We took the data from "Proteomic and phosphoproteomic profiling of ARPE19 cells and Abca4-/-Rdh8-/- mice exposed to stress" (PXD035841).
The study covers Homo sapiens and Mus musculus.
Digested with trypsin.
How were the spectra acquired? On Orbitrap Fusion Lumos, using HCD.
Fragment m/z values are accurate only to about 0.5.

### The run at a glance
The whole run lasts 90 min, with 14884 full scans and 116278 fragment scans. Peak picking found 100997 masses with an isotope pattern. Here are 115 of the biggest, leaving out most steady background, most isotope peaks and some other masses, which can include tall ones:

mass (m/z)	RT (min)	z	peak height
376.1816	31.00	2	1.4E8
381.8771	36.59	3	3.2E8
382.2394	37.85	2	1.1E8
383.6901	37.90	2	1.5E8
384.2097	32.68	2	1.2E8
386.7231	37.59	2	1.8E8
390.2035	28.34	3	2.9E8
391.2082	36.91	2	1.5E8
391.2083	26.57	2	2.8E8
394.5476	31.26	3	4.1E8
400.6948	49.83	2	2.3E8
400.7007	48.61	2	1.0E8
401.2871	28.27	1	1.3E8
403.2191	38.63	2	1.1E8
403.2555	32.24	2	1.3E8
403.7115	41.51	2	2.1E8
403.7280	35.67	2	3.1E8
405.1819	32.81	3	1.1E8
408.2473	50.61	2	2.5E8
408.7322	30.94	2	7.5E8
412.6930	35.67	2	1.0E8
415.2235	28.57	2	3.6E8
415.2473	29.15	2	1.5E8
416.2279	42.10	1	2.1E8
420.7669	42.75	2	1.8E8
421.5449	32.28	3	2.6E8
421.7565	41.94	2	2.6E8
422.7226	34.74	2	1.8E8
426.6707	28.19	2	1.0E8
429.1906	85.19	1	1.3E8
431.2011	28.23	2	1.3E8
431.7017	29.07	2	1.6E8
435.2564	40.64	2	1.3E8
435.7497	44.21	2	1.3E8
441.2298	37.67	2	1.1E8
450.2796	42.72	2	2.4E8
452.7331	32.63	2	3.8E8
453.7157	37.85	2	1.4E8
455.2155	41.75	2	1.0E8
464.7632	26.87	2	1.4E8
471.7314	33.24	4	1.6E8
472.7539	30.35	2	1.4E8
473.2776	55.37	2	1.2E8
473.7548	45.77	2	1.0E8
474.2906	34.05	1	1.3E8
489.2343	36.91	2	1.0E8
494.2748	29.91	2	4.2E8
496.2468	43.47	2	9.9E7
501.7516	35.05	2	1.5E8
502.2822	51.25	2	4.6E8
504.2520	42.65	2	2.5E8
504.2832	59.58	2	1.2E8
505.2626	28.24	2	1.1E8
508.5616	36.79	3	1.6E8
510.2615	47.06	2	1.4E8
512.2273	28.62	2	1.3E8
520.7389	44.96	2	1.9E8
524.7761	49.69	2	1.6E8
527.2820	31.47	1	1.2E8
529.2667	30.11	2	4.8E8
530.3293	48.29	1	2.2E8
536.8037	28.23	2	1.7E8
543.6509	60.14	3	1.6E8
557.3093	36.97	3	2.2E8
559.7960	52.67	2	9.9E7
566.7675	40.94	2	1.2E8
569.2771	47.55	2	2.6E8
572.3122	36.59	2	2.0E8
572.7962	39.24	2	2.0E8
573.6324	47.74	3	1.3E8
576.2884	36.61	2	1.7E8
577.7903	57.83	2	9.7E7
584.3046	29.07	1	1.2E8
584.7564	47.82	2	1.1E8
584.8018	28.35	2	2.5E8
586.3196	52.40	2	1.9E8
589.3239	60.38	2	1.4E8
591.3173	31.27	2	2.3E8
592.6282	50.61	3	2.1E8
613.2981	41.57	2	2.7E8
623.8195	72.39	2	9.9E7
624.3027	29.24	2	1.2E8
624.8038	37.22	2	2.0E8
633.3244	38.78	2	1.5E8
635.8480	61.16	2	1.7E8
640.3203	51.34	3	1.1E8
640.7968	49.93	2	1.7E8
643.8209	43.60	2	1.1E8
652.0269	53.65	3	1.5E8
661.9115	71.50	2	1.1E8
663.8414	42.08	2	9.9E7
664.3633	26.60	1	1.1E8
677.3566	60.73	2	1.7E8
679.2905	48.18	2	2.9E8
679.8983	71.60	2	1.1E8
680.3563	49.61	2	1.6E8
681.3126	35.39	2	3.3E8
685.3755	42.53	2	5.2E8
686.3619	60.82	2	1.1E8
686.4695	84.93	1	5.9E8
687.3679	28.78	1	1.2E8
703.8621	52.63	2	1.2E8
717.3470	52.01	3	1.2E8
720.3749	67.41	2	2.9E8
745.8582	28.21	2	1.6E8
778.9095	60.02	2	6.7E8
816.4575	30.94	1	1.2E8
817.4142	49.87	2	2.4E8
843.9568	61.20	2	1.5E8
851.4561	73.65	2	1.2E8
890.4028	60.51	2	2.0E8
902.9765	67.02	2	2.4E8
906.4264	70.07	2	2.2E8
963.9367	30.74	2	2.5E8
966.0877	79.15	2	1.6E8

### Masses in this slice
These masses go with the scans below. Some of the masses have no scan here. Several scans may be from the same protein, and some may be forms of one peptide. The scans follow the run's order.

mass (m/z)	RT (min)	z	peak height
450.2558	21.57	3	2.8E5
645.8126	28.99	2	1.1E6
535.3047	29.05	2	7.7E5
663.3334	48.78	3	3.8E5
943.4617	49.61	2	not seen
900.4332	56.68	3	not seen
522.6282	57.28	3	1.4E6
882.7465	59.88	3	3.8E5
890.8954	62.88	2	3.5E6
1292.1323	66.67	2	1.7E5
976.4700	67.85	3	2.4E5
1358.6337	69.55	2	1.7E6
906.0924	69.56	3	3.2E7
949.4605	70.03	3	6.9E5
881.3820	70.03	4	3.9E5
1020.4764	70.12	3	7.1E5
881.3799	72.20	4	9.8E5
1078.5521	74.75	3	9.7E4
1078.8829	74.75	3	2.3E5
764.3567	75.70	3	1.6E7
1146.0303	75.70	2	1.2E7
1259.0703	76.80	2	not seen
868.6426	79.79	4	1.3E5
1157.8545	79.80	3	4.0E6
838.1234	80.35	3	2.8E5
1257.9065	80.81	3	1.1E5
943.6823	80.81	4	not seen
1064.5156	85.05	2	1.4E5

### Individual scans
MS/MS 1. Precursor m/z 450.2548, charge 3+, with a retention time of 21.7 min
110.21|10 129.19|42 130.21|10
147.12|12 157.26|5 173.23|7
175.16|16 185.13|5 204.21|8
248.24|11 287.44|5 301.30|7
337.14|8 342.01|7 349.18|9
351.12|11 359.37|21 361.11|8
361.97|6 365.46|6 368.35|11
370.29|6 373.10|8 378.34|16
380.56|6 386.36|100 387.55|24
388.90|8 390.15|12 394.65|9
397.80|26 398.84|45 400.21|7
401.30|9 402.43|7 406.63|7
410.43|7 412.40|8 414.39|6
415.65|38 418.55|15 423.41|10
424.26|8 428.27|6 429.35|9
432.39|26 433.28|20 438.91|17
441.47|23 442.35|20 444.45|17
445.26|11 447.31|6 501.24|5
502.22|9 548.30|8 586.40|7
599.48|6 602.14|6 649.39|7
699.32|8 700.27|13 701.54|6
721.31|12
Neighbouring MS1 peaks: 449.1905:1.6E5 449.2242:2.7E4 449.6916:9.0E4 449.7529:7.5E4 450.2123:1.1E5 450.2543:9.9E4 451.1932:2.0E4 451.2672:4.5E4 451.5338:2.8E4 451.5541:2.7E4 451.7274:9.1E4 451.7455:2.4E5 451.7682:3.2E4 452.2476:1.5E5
Potential peptides:
* KKPSSATTVASSGK (prob. 0.99)
Fragment assignments: 147.12 = y1, 204.21 = y2, 378.34 = y4, 548.30 = y6, 649.39 = y7, 441.47 = b4, 599.48 = b6, 700.27 = b7, 351.12 = b7(2+), 401.30 = b8(2+), 423.41 = b4-H2O, 129.19 = y1-H2O or b2(2+), 444.45 = p-H2O(3+)

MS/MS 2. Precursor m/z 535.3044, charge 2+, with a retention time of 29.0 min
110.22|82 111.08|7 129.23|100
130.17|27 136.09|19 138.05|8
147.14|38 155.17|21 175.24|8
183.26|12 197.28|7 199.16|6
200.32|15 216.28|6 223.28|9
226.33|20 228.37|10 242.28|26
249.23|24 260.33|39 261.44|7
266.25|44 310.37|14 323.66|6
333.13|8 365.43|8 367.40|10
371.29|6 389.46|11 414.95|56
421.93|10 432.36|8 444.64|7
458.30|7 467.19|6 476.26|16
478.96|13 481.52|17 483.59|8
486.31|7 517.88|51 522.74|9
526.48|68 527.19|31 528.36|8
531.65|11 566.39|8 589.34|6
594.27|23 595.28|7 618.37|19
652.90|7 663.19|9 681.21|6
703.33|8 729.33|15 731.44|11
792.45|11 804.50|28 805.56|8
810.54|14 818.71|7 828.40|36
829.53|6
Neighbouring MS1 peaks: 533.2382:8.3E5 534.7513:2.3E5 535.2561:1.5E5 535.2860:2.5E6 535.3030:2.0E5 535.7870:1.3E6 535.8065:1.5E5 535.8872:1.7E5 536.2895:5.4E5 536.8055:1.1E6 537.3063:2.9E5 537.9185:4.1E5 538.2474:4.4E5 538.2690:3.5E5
Potential peptides:
* KLPAAAEQNK (prob. 0.99)
Fragment assignments: 147.14 = y1, 389.46 = y3, 589.34 = y5, 731.44 = y7, 828.40 = y8, 414.95 = y8(2+), 242.28 = b2, 481.52 = b5, 129.23 = y1-H2O, 371.29 = y3-H2O, 792.45 = b8-NH3, 526.48 = p-H2O(2+), 527.19 = p-NH3(2+), 829.53 = y8+i

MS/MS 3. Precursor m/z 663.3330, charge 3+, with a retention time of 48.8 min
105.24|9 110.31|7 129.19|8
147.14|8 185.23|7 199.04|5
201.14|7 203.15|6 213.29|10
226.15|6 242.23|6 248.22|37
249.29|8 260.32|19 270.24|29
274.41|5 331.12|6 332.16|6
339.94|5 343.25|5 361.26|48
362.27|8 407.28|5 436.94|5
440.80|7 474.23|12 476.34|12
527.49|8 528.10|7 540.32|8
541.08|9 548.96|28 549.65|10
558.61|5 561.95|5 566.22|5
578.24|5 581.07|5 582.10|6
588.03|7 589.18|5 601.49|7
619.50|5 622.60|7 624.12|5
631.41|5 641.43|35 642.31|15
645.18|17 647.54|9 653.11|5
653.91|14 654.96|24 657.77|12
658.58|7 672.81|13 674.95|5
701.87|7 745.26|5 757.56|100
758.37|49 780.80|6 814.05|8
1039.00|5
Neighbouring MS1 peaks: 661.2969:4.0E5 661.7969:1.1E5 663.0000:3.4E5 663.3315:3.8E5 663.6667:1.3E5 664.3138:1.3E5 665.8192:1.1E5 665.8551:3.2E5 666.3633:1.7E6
Potential peptides: not identified

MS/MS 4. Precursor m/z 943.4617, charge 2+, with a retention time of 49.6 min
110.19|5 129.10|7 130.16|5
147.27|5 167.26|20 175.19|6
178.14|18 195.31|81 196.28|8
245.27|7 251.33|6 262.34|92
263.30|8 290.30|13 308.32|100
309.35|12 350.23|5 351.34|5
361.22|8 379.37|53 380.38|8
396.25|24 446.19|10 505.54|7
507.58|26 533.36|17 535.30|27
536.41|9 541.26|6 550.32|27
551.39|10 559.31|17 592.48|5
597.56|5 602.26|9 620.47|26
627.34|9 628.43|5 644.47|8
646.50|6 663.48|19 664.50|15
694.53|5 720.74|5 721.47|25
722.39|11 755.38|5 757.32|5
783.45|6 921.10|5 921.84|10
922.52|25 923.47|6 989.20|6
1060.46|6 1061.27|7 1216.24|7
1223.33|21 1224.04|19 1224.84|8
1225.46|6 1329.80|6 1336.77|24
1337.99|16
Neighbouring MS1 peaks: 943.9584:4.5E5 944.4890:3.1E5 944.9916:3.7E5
Potential peptides:
* GHLAK(+43.01)IYAMHWGTDSR (prob. 0.90)
Fragment assignments: 175.19 = y1, 262.34 = y2, 535.30 = y5, 721.47 = y6, 1060.46 = y9, 1336.77 = y11, 195.31 = b2, 308.32 = b3, 379.37 = b4, 550.32 = b5, 663.48 = b6, 245.27 = y2-NH3, 178.14 = b2-NH3, 290.30 = b3-H2O, 361.22 = b4-H2O, 533.36 = b5-NH3, 646.50 = b6-NH3, 167.26 = a2, 110.19 = imm H, 380.38 = b4+i, 536.41 = y5+i, 551.39 = b5+i, 722.39 = y6+i

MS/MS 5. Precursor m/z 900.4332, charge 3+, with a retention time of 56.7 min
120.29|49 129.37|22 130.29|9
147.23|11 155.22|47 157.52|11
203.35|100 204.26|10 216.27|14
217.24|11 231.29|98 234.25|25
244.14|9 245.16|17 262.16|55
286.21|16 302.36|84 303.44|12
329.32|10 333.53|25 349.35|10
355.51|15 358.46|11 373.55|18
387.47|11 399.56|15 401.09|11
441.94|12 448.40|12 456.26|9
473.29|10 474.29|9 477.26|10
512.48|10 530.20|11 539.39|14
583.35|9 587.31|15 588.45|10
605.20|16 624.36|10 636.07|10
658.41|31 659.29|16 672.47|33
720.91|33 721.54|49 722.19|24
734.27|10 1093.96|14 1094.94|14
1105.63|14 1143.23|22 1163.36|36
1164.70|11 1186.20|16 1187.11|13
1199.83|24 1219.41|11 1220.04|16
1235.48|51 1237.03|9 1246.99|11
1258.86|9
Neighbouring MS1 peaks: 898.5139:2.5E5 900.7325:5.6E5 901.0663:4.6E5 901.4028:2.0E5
Potential peptides:
* FNIDGNNERPTPPPNVDYPLDGEK via the M+1 peak (prob. 0.40)
* FNIDGNNERPTPPPN(+0.98)VDYPLDGEK (prob. 0.25)
* FNIDGN(+0.98)NERPTPPPNVDYPLDGEK (prob. 0.05)
* none of these (prob. 0.30)
Fragment assignments (best match): 147.23 = y1, 448.40 = y4, 658.41 = y6, 672.47 = y12(2+), 720.91 = y13(2+), 1219.41 = y22(2+), 262.16 = b2, 244.14 = b2-H2O, 245.16 = b2-NH3, 473.29 = b4-NH3, 530.20 = b5-NH3, 234.25 = a2, 120.29 = imm F, 659.29 = y6+i

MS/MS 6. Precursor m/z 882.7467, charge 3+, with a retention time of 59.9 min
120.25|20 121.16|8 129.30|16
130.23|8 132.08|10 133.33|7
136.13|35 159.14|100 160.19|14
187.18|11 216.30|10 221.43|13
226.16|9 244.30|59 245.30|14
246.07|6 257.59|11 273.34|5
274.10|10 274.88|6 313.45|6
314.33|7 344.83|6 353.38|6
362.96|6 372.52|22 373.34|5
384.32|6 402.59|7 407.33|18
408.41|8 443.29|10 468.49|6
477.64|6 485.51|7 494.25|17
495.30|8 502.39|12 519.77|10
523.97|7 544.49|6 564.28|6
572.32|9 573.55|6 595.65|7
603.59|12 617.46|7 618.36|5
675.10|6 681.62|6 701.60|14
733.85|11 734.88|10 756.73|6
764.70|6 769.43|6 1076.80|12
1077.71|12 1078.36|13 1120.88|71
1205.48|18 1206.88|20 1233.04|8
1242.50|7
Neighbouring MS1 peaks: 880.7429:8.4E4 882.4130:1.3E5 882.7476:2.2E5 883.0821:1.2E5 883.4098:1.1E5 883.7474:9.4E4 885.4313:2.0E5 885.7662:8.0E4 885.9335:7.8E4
Potential peptides:
* YGWSADESGQVFIC(+57.02)SQEESIKPK via the M+1 peak (prob. 0.75)
* YGWSADESGQVFIC(+57.02)SQ(+0.98)EESIKPK (prob. 0.10)
* none of these (prob. 0.15)
Fragment assignments (best match): 244.30 = y2, 372.52 = y3, 485.51 = y4, 572.32 = y5, 701.60 = y6, 1205.48 = y10, 603.59 = y10(2+), 733.85 = y12(2+), 1076.80 = y19(2+), 221.43 = b2, 407.33 = b3, 494.25 = b4, 129.30 = y1-H2O, 226.16 = y2-H2O, 468.49 = y4-NH3, 120.25 = imm F, 136.13 = imm Y, 159.14 = imm W, 373.34 = y3+i

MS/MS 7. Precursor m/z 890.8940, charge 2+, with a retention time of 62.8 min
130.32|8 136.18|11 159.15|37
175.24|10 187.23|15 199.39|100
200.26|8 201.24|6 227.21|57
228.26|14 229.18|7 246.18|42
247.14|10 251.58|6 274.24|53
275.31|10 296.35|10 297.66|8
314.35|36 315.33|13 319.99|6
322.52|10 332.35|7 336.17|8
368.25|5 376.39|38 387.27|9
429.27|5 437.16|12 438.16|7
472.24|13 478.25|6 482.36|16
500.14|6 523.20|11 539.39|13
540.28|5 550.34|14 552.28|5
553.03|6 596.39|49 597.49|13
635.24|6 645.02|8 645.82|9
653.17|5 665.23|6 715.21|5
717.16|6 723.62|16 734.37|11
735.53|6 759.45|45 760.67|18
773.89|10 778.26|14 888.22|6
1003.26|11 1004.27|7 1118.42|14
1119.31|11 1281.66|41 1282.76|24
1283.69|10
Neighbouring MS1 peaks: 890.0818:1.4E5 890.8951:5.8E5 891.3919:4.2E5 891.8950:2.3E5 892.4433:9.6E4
Potential peptides:
* LISWYDN(+0.98)EYGYSNR (prob. 0.90)
Fragment assignments: 175.24 = y1, 376.39 = y3, 539.39 = y4, 596.39 = y5, 759.45 = y6, 1118.42 = y9, 1281.66 = y10, 734.37 = y11(2+), 227.21 = b2, 314.35 = b3, 500.14 = b4, 296.35 = b3-H2O, 482.36 = b4-H2O, 199.39 = a2, 778.26 = b6 or y12(2+), 136.18 = imm Y, 159.15 = imm W, 540.28 = y4+i, 597.49 = y5+i, 1119.31 = y9+i, 1282.76 = y10+i

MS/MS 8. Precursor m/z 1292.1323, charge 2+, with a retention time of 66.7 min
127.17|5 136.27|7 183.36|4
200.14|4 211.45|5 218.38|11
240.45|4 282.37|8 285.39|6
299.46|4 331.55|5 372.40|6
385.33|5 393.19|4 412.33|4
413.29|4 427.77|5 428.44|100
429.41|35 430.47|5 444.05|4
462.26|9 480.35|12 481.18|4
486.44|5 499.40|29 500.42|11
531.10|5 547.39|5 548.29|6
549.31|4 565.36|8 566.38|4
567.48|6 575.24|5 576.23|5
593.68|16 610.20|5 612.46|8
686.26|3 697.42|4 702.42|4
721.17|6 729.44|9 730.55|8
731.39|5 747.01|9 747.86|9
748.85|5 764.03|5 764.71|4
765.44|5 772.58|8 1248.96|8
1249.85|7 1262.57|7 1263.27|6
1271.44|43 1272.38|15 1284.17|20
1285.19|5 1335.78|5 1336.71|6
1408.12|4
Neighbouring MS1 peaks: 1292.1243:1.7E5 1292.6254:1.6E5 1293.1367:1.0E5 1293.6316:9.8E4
Potential peptides:
* YDNSLK(+43.01)IVSNASC(+57.02)TTNC(+57.02)LAPLAK (prob. 0.90)
Fragment assignments: 218.38 = y2, 331.55 = y3, 428.44 = y4, 499.40 = y5, 612.46 = y6, 772.58 = y7, 393.19 = b3, 480.35 = b4, 593.68 = b5, 764.71 = b6, 462.26 = b4-H2O, 565.36 = a5, 1248.96 = y11 or b11, 429.41 = y4+i, 481.18 = b4+i, 500.42 = y5+i

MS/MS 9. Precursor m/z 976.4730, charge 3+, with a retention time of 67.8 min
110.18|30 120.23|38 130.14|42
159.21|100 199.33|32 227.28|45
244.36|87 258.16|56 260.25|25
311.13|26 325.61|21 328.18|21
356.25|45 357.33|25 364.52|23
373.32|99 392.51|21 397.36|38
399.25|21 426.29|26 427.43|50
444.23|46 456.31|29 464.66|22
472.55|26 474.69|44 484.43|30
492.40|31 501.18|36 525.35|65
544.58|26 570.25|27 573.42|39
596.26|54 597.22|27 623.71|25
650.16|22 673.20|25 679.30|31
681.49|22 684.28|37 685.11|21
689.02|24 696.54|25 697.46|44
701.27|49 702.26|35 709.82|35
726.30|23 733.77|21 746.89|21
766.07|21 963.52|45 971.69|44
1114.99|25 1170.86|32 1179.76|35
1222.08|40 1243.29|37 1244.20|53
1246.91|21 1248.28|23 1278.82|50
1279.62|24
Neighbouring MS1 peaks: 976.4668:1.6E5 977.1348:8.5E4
Potential peptides:
* WGEAGAEYVVESTGVFTTM(+15.99)EK(+43.01)AGAHLK (prob. 0.85)
* none of these (prob. 0.15)
Fragment assignments: 260.25 = y2, 397.36 = y3, 199.33 = y3(2+), 525.35 = y5, 596.26 = y6, 623.71 = y11(2+), 689.02 = y19(3+), 244.36 = b2, 373.32 = b3, 444.23 = b4, 501.18 = b5, 701.27 = b7, 963.52 = b9, 766.07 = y14-H2O(2+), 426.29 = b4-H2O, 681.49 = b13-H2O(2+), 110.18 = imm H, 120.23 = imm F, 159.21 = imm W, 597.22 = y6+i

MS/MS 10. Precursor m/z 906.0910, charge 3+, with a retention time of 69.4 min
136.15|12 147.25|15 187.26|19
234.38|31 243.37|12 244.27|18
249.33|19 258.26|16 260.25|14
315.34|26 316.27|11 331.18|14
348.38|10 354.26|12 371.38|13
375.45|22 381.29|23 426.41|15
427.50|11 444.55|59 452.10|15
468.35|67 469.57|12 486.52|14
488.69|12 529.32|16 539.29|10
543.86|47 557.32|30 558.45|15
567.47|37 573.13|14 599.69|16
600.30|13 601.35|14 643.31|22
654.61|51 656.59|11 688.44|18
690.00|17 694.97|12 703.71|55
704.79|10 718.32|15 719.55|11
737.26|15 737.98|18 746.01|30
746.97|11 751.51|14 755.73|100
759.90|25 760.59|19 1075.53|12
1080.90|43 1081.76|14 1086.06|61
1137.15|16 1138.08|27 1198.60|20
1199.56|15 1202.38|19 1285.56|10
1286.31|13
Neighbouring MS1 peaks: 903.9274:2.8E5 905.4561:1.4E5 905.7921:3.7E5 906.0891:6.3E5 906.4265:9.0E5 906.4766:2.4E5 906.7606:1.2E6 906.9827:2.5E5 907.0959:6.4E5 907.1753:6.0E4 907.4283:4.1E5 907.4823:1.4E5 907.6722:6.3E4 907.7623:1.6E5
Potential peptides:
* ADQELMTYSHDNIIC(+57.02)GITSVSFSK (prob. 0.99)
Fragment assignments: 147.25 = y1, 234.38 = y2, 381.29 = y3, 468.35 = y4, 567.47 = y5, 654.61 = y6, 755.73 = y7, 1198.60 = y11, 656.59 = y12(2+), 1080.90 = y19(2+), 1137.15 = y20(2+), 187.26 = b2, 315.34 = b3, 444.55 = b4, 557.32 = b5, 688.44 = b6, 703.71 = b12(2+), 759.90 = b13(2+), 1075.53 = b19(2+), 426.41 = b4-H2O, 136.15 = imm Y, 1199.56 = y11+i

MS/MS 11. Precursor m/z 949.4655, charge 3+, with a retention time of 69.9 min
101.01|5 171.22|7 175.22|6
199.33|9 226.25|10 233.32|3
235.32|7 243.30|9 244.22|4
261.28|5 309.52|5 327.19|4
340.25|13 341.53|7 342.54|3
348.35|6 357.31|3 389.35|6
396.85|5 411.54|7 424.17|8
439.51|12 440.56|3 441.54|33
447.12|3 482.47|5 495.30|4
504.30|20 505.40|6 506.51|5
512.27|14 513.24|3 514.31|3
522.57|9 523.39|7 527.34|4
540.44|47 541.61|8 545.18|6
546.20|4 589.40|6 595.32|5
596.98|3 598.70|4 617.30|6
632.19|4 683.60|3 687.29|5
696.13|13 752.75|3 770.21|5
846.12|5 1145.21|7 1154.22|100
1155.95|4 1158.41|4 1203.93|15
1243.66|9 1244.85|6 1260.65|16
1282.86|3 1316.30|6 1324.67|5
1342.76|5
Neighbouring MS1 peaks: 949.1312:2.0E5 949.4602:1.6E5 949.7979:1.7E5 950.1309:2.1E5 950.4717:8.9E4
Potential peptides:
* TPQNVPYQ(+0.98)DLPHLVNADGQYLFC(+57.02)R (prob. 0.45)
* TPQNVPYQDLPHLVN(+0.98)ADGQYLFC(+57.02)R (prob. 0.10)
* TPQNVPYQDLPHLVNADGQ(+0.98)YLFC(+57.02)R (prob. 0.05)
* none of these (prob. 0.40)
Fragment assignments (best match): 175.22 = y1, 482.47 = y3, 595.32 = y4, 1243.66 = y10, 1342.76 = y11, 1154.22 = y19(2+), 1203.93 = y20(2+), 1260.65 = y21(2+), 199.33 = b2, 327.19 = b3, 441.54 = b4, 540.44 = b5, 522.57 = b5-H2O, 171.22 = a2, 541.61 = b5+i, 1244.85 = y10+i

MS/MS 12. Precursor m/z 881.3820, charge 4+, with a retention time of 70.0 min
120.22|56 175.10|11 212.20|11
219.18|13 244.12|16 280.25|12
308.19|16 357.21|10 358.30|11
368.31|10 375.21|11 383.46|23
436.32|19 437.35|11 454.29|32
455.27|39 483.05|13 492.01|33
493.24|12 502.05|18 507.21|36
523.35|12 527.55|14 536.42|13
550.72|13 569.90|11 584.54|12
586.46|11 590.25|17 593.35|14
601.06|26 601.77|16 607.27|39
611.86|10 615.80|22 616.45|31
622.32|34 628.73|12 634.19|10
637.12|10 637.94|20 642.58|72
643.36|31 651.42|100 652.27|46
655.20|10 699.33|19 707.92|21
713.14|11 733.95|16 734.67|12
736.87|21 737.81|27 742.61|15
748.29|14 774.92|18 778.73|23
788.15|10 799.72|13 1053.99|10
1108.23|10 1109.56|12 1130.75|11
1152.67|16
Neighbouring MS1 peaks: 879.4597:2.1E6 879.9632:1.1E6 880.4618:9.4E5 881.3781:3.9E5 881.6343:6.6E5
Potential peptides:
* QTFTGHESDINAIC(+57.02)FFPN(+0.98)GNAFATGSDDATC(+57.02)R (prob. 0.35)
* QTFTGHESDINAIC(+57.02)FFPNGNAFATGSDDATC(+57.02)R via the M+1 peak (prob. 0.30)
* QTFTGHESDINAIC(+57.02)FFPNGN(+0.98)AFATGSDDATC(+57.02)R (prob. 0.10)
* none of these (prob. 0.25)
Fragment assignments (best match): 175.10 = y1, 436.32 = y3, 507.21 = y4, 622.32 = y5, 492.01 = y9(2+), 601.06 = y11(2+), 615.80 = b11(2+), 651.42 = b12(2+), 707.92 = b13(2+), 788.15 = b14(2+), 212.20 = b2-H2O, 120.22 = imm F

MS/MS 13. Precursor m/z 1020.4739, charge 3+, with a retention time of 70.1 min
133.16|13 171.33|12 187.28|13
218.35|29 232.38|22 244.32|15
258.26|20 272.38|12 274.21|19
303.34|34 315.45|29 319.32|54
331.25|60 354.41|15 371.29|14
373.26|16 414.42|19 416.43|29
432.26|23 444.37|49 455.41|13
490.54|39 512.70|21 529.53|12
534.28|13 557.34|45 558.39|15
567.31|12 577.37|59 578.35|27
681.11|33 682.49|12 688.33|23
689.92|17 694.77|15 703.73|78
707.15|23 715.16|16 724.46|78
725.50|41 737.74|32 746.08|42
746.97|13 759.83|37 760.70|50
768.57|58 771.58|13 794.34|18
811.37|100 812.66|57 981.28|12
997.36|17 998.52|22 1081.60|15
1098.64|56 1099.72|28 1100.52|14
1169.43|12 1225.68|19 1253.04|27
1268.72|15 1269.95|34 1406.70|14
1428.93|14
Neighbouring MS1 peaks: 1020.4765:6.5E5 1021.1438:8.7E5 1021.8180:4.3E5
Relative to scan 10, the neutral mass is about 343.15 Da heavier. Recurring here: scan 10's b2, b4, b5, b6 and b13(2+). Moved by the same mass: that scan's y1 to 490.54 (y4 here), y2 to 577.37 (y5 here), y3 to 724.46 (y6 here), y4 to 811.37 (y7 here), y7 to 1098.64 (y10 here).
Potential peptides:
* ADQELMTYSHDNIIC(+57.02)GITSVSFSK(+43.01)SGR (prob. 0.90)
Fragment assignments: 232.38 = y2, 319.32 = y3, 490.54 = y4, 577.37 = y5, 724.46 = y6, 811.37 = y7, 1098.64 = y10, 1268.72 = y12, 715.16 = y13(2+), 771.58 = y14(2+), 187.28 = b2, 444.37 = b4, 557.34 = b5, 688.33 = b6, 759.83 = b13(2+), 1081.60 = y10-NH3, 703.73 = y19(3+) or b12(2+), 1428.93 = y13 or y25-NH3(2+), 558.39 = b5+i, 578.35 = y5+i, 725.50 = y6+i, 1099.72 = y10+i

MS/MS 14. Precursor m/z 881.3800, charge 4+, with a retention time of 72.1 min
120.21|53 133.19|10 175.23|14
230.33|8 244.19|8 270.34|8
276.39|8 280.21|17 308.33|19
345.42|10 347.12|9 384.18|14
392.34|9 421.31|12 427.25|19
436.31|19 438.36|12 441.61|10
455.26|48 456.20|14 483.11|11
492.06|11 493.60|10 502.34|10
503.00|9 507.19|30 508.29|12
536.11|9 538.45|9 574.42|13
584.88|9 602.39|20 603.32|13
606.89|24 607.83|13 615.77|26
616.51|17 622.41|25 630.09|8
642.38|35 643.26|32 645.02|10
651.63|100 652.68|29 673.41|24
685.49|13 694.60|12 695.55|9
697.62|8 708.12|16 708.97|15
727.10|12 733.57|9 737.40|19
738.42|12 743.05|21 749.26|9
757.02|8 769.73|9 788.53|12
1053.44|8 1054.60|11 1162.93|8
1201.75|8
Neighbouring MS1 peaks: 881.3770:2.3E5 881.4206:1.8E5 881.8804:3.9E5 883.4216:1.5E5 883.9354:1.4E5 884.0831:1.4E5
Potential peptides:
* QTFTGHESDINAIC(+57.02)FFPN(+0.98)GNAFATGSDDATC(+57.02)R (prob. 0.35)
* Q(+0.98)TFTGHESDINAIC(+57.02)FFPNGNAFATGSDDATC(+57.02)R (prob. 0.20)
* QTFTGHESDIN(+0.98)AIC(+57.02)FFPNGNAFATGSDDATC(+57.02)R (prob. 0.15)
* QTFTGHESDINAIC(+57.02)FFPNGN(+0.98)AFATGSDDATC(+57.02)R (prob. 0.10)
* none of these (prob. 0.20)
Fragment assignments (best match): 175.23 = y1, 436.31 = y3, 507.19 = y4, 622.41 = y5, 737.40 = y6, 1053.44 = y10, 230.33 = b2, 502.34 = b9(2+), 615.77 = b11(2+), 651.63 = b12(2+), 708.12 = b13(2+), 642.38 = b12-H2O(2+), 120.21 = imm F, 508.29 = y4+i

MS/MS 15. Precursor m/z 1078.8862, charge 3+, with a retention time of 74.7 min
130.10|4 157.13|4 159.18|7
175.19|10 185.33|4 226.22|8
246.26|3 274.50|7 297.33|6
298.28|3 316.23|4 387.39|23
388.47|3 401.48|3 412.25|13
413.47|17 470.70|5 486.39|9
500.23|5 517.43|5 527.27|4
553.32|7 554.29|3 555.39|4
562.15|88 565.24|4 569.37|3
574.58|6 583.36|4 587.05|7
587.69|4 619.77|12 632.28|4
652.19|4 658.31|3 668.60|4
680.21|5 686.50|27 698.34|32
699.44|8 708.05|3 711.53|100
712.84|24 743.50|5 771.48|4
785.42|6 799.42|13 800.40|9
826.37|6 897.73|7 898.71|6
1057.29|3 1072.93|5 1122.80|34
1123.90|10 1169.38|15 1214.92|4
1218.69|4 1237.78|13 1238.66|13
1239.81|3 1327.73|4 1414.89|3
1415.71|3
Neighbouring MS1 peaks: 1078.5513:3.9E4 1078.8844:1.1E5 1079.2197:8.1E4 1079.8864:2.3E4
Potential peptides:
* KEEEAVLVGGEWSPSLDGLDPQADPQVLVR via the M+1 peak (prob. 0.80)
* KEEEAVLVGGEWSPSLDGLDPQ(+0.98)ADPQVLVR (prob. 0.05)
* none of these (prob. 0.15)
Fragment assignments (best match): 175.19 = y1, 274.50 = y2, 486.39 = y4, 711.53 = y6, 897.73 = y8, 1122.80 = y10, 562.15 = y10(2+), 1237.78 = y11, 619.77 = y11(2+), 686.50 = b6, 799.42 = b7, 1327.73 = b12, 1414.89 = b13, 708.05 = b13(2+), 1169.38 = b22(2+), 157.13 = y1-H2O, 569.37 = b5-H2O, 387.39 = y3 or b3, 159.18 = imm W, 800.40 = b7+i, 1123.90 = y10+i, 1415.71 = b13+i

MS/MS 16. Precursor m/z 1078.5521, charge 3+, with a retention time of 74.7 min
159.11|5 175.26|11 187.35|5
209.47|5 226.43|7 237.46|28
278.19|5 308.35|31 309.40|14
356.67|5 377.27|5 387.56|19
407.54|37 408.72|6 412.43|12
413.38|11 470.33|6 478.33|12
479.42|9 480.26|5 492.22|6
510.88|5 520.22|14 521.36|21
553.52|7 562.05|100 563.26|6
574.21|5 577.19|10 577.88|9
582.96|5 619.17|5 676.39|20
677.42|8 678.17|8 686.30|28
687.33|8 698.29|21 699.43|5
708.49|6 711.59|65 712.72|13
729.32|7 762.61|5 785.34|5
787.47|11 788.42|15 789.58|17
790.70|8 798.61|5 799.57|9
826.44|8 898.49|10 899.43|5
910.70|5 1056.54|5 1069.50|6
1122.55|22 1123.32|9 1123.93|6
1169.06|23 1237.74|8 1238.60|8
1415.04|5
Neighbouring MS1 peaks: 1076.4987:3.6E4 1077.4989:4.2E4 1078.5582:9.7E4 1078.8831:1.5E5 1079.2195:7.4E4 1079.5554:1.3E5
Potential peptides:
* KEEEAVLVGGEWSPSLDGLDPQADPQVLVR (prob. 0.90)
Fragment assignments: 175.26 = y1, 387.56 = y3, 711.59 = y6, 826.44 = y7, 1122.55 = y10, 562.05 = y10(2+), 1237.74 = y11, 910.70 = y17(2+), 686.30 = b6, 799.57 = b7, 898.49 = b8, 478.33 = b9(2+), 1056.54 = b20(2+), 1169.06 = y22(2+) or b22(2+), 159.11 = imm W, 687.33 = b6+i, 712.72 = y6+i, 899.43 = b8+i

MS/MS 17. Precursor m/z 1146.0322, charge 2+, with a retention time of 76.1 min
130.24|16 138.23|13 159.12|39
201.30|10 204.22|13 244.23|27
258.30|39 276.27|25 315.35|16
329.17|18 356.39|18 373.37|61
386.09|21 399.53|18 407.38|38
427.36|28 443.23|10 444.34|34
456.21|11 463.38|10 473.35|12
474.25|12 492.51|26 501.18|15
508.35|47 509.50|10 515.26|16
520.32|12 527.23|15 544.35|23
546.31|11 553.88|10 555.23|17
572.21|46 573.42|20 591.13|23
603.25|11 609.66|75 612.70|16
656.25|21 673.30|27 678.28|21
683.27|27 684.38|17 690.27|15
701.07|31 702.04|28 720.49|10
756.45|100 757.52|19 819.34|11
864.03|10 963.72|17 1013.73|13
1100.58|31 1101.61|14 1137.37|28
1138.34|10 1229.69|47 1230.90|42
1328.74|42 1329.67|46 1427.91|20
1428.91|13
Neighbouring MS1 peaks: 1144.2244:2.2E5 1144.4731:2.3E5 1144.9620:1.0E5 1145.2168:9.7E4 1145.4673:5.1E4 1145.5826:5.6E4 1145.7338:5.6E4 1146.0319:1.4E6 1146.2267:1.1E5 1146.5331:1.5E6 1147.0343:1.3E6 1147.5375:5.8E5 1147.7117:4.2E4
Relative to scan 9, this peptide measures about 636.35 Da lighter. Shared peaks include scan 9's b2, b3, b4 and b5.
Potential peptides:
* WGEAGAEYVVESTGVFTTMEK (prob. 0.99)
Fragment assignments: 276.27 = y2, 407.38 = y3, 508.35 = y4, 756.45 = y6, 1013.73 = y9, 1100.58 = y10, 1229.69 = y11, 1328.74 = y12, 1427.91 = y13, 244.23 = b2, 373.37 = b3, 444.34 = b4, 501.18 = b5, 572.21 = b6, 258.30 = y2-H2O, 473.35 = a5, 544.35 = a6, 1137.37 = p-H2O(2+), 509.50 = y4+i, 757.52 = y6+i, 1101.61 = y10+i, 1428.91 = y13+i

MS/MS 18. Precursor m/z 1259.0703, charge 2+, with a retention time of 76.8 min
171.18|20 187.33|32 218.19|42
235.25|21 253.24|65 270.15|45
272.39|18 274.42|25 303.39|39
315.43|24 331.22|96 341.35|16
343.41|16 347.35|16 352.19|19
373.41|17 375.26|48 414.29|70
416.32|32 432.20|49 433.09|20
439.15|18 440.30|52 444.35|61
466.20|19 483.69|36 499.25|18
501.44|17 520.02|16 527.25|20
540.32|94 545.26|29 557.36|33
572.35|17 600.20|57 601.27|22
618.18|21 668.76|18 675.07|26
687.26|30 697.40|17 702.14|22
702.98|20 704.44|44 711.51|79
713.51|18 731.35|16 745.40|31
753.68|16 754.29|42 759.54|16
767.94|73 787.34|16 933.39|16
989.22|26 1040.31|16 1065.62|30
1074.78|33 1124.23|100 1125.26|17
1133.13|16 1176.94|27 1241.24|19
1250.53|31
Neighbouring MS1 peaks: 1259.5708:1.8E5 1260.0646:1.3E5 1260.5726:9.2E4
Compared with scan 10, this peptide measures about 199.13 Da lighter. Recurring here: scan 10's b2, b4 and b5.
Potential peptides:
* ADQELM(+15.99)TYSHDNIIC(+57.02)GITSVSF (prob. 0.99)
Fragment assignments: 253.24 = y2, 352.19 = y3, 187.33 = b2, 444.35 = b4, 557.36 = b5, 704.44 = b6, 711.51 = b12(2+), 767.94 = b13(2+), 1040.31 = b18(2+), 1133.13 = b20(2+), 235.25 = y2-H2O, 416.32 = a4, 540.32 = y5 or b5-NH3, 1250.53 = p-H2O(2+)

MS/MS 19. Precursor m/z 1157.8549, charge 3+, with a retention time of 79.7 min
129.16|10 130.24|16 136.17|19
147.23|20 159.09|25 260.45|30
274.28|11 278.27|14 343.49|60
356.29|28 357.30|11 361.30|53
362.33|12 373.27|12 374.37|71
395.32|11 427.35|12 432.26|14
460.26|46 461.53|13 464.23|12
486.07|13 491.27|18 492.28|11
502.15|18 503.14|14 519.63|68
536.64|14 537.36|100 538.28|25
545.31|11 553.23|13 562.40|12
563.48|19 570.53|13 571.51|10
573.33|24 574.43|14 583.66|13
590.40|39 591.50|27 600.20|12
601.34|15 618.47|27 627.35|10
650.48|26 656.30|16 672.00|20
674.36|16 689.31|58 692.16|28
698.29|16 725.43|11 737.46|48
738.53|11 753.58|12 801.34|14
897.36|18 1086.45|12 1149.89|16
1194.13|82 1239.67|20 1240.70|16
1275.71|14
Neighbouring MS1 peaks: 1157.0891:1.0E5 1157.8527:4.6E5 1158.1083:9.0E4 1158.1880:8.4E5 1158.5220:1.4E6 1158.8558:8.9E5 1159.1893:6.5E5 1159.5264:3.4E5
Potential peptides:
* SSWVMTC(+57.02)AYAPSGNYVAC(+57.02)GGLDNIC(+57.02)SIYNLK (prob. 0.90)
Fragment assignments: 147.23 = y1, 260.45 = y2, 374.37 = y3, 537.36 = y4, 650.48 = y5, 737.46 = y6, 897.36 = y7, 1239.67 = y10, 361.30 = b3, 460.26 = b4, 1086.45 = b9, 129.16 = y1-H2O, 130.24 = y1-NH3, 356.29 = y3-H2O, 573.33 = b5-H2O, 674.36 = b6-H2O, 432.26 = a4, 136.17 = imm Y, 159.09 = imm W, 362.33 = b3+i, 538.28 = y4+i, 738.53 = y6+i, 1240.70 = y10+i

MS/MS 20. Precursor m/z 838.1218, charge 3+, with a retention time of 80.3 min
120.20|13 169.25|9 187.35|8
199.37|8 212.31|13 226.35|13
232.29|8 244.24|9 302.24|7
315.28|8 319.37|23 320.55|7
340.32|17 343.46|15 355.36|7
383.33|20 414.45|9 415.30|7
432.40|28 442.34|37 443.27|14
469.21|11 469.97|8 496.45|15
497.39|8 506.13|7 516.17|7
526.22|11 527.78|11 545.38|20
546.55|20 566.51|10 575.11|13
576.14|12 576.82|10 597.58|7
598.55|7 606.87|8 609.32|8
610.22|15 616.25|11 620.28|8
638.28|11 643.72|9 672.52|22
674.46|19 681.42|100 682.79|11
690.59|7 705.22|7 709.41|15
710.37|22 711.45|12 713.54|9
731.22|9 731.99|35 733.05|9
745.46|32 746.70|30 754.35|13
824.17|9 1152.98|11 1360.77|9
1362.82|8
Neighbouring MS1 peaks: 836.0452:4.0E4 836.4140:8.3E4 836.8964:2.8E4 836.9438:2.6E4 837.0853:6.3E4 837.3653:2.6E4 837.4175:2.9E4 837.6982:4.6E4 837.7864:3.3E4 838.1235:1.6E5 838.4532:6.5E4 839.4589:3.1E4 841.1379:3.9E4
Potential peptides:
* DKVVPVADIITPNQFEAELLSGR via the M+1 peak (prob. 0.80)
* DKVVPVADIITPN(+0.98)QFEAELLSGR (prob. 0.05)
* none of these (prob. 0.15)
Fragment assignments (best match): 232.29 = y2, 319.37 = y3, 432.40 = y4, 545.38 = y5, 674.46 = y6, 745.46 = y7, 1360.77 = y12, 244.24 = b2, 343.46 = b3, 442.34 = b4, 638.28 = b6, 709.41 = b7, 355.36 = b7(2+), 469.21 = b9(2+), 526.22 = b10(2+), 576.82 = b11(2+), 1362.82 = b13, 302.24 = y3-NH3, 315.28 = a3, 414.45 = y4-H2O or a4, 120.20 = imm F, 443.27 = b4+i

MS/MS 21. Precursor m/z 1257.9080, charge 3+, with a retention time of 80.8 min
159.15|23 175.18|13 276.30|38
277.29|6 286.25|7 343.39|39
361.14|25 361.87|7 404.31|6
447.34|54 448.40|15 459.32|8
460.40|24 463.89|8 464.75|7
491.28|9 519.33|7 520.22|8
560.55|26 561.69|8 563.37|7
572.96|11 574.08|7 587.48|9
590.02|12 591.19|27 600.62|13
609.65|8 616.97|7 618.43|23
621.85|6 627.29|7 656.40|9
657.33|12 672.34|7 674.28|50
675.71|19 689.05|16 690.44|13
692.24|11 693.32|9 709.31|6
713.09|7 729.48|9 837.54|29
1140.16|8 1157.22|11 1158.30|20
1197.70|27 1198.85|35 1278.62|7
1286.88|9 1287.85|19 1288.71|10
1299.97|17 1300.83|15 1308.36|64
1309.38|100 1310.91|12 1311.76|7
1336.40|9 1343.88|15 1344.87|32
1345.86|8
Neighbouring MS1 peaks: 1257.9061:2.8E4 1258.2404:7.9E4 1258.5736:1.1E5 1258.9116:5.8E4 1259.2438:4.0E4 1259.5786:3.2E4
Compared with scan 19, this peptide measures about 300.16 Da heavier. Shared peaks include that scan's b3 and b4. Shifted by that mass: scan 19's y1 to 447.34 (y3 here), y2 to 560.55 (y4 here), y3 to 674.28 (y5 here), y4 to 837.54 (y6 here), y7 to 1197.70 (y9 here).
Potential peptides:
* SSWVMTC(+57.02)AYAPSGNYVAC(+57.02)GGLDNIC(+57.02)SIYNLK(+43.01)TR (prob. 0.80)
* none of these (prob. 0.20)
Fragment assignments: 276.30 = y2, 447.34 = y3, 560.55 = y4, 674.28 = y5, 837.54 = y6, 519.33 = y8(2+), 1197.70 = y9, 1310.91 = y10, 713.09 = y11(2+), 1308.36 = y23(2+), 1343.88 = y24(2+), 361.14 = b3, 460.40 = b4, 591.19 = b5, 692.24 = b6, 563.37 = a5, 175.18 = y1 or b2, 159.15 = imm W, 448.40 = y3+i, 561.69 = y4+i, 1311.76 = y10+i

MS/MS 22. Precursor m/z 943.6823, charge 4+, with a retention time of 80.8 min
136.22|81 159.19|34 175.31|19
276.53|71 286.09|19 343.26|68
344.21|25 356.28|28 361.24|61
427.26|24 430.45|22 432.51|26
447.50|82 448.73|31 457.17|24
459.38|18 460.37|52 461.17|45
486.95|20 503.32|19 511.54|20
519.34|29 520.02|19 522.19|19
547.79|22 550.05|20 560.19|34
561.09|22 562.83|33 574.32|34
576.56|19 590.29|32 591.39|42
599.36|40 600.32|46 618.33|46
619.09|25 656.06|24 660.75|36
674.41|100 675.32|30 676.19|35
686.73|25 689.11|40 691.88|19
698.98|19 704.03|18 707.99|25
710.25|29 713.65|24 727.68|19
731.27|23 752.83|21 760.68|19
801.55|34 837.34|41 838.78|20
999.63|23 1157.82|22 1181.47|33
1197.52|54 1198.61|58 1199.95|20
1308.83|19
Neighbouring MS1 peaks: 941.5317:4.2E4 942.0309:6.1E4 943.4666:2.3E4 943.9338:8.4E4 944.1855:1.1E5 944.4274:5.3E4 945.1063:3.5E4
Potential peptides:
* SSWVMTC(+57.02)AYAPSGNYVAC(+57.02)GGLDNIC(+57.02)SIYNLK(+43.01)TR (prob. 0.40)
* none of these (prob. 0.60)
Fragment assignments: 276.53 = y2, 447.50 = y3, 560.19 = y4, 674.41 = y5, 837.34 = y6, 519.34 = y8(2+), 1197.52 = y9, 599.36 = y9(2+), 656.06 = y10(2+), 999.63 = y17(2+), 361.24 = b3, 460.37 = b4, 591.39 = b5, 343.26 = b3-H2O, 175.31 = y1 or b2, 136.22 = imm Y, 159.19 = imm W, 675.32 = y5+i

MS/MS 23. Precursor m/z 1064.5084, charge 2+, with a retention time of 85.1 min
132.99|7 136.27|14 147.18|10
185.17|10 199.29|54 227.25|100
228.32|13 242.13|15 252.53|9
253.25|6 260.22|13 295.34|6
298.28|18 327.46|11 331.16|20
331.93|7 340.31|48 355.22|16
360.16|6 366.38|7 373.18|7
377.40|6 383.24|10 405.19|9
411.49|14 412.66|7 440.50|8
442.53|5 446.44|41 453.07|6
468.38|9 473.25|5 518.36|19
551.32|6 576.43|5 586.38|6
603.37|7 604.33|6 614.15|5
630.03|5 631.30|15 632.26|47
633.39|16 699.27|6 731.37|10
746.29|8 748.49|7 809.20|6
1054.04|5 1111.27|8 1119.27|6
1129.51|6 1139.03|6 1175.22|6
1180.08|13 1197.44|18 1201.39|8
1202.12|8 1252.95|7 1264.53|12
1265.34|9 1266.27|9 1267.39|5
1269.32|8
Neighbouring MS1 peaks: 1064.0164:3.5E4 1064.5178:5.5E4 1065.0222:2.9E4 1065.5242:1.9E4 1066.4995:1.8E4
Potential peptides:
* LLLAGYDDFNC(+57.02)N(+0.98)VWDALK (prob. 0.45)
* LLLAGYDDFN(+0.98)C(+57.02)NVWDALK (prob. 0.40)
* LLLAGYDDFNC(+57.02)NVWDALK via the M+1 peak (prob. 0.10)
Fragment assignments (best match): 147.18 = y1, 260.22 = y2, 331.16 = y3, 446.44 = y4, 632.26 = y5, 731.37 = y6, 227.25 = b2, 340.31 = b3, 411.49 = b4, 468.38 = b5, 631.30 = b6, 746.29 = b7, 242.13 = y2-H2O, 1264.53 = b11-H2O, 199.29 = a2, 383.24 = a4, 440.50 = a5, 603.37 = a6, 136.27 = imm Y, 633.39 = y5+i, 1265.34 = b11-H2O+i

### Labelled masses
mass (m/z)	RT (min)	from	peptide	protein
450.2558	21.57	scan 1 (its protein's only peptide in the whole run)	KKPSSATTVASSGK	Rexo1 (rests on one peptide)
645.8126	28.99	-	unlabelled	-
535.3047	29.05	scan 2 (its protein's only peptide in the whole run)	KLPAAAEQNK	Sytl2 (rests on one peptide)
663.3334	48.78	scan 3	unlabelled	-
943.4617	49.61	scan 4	GHLAK(+43.01)IYAMHWGTDSR	Gnb1 (or a close relative)
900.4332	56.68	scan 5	FNIDGNNERPTPPPNVDYPLDGEK via the M+1 peak (only a guess)	Actr10, if the peptide is right
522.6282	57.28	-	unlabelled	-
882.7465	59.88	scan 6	YGWSADESGQVFIC(+57.02)SQEESIKPK via the M+1 peak (uncertain)	Eif3k
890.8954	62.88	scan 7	LISWYDN(+0.98)EYGYSNR	Gapdh
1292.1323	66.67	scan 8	YDNSLK(+43.01)IVSNASC(+57.02)TTNC(+57.02)LAPLAK	Gapdh
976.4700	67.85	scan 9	WGEAGAEYVVESTGVFTTM(+15.99)EK(+43.01)AGAHLK	Gapdh
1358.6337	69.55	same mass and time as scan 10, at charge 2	ADQELMTYSHDNIIC(+57.02)GITSVSFSK	Gnb1
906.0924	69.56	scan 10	ADQELMTYSHDNIIC(+57.02)GITSVSFSK	Gnb1
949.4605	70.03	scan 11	TPQNVPYQ(+0.98)DLPHLVNADGQYLFC(+57.02)R (only a guess)	Mgll, if the peptide is right
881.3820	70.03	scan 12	QTFTGHESDINAIC(+57.02)FFPN(+0.98)GNAFATGSDDATC(+57.02)R (only a guess)	Gnb1, if the peptide is right
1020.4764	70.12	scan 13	ADQELMTYSHDNIIC(+57.02)GITSVSFSK(+43.01)SGR	Gnb1
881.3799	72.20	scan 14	QTFTGHESDINAIC(+57.02)FFPN(+0.98)GNAFATGSDDATC(+57.02)R (only a guess)	Gnb1, if the peptide is right
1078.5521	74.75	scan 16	KEEEAVLVGGEWSPSLDGLDPQADPQVLVR	Ccar2
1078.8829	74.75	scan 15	KEEEAVLVGGEWSPSLDGLDPQADPQVLVR via the M+1 peak (modification uncertain)	Ccar2
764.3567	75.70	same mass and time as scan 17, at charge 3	WGEAGAEYVVESTGVFTTMEK	Gapdh
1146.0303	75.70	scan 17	WGEAGAEYVVESTGVFTTMEK	Gapdh
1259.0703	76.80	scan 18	ADQELM(+15.99)TYSHDNIIC(+57.02)GITSVSF	Gnb1
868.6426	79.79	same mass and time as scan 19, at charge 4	SSWVMTC(+57.02)AYAPSGNYVAC(+57.02)GGLDNIC(+57.02)SIYNLK	Gnb1 (or a close relative)
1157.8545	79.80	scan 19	SSWVMTC(+57.02)AYAPSGNYVAC(+57.02)GGLDNIC(+57.02)SIYNLK	Gnb1 (or a close relative)
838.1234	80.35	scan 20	DKVVPVADIITPNQFEAELLSGR via the M+1 peak (modification uncertain)	Pdxk
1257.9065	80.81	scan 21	SSWVMTC(+57.02)AYAPSGNYVAC(+57.02)GGLDNIC(+57.02)SIYNLK(+43.01)TR (uncertain)	Gnb1 (or a close relative), if the peptide is right
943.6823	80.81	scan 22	SSWVMTC(+57.02)AYAPSGNYVAC(+57.02)GGLDNIC(+57.02)SIYNLK(+43.01)TR (only a guess)	Gnb1 (or a close relative), if the peptide is right
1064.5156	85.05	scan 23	LLLAGYDDFNC(+57.02)N(+0.98)VWDALK (modification uncertain)	Gnb1

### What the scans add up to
- Scans 4, 10, 13, 18, 19 and 23: 6 peptides of Guanine nucleotide-binding protein G(I)/G(S)/G(T) subunit beta-1 (Gnb1, P62874). These scans cover residues 53-68, 97-127 and 257-301 of its 340 residues. 2 of the peptides could also come from a close relative. Scans 12, 14, 21 and 22 may belong here too.
- Scans 7, 8, 9 and 17: 4 peptides of Glyceraldehyde-3-phosphate dehydrogenase (Gapdh, P16858). These scans cover residues 85-111, 138-160 and 308-321 of its 333 residues.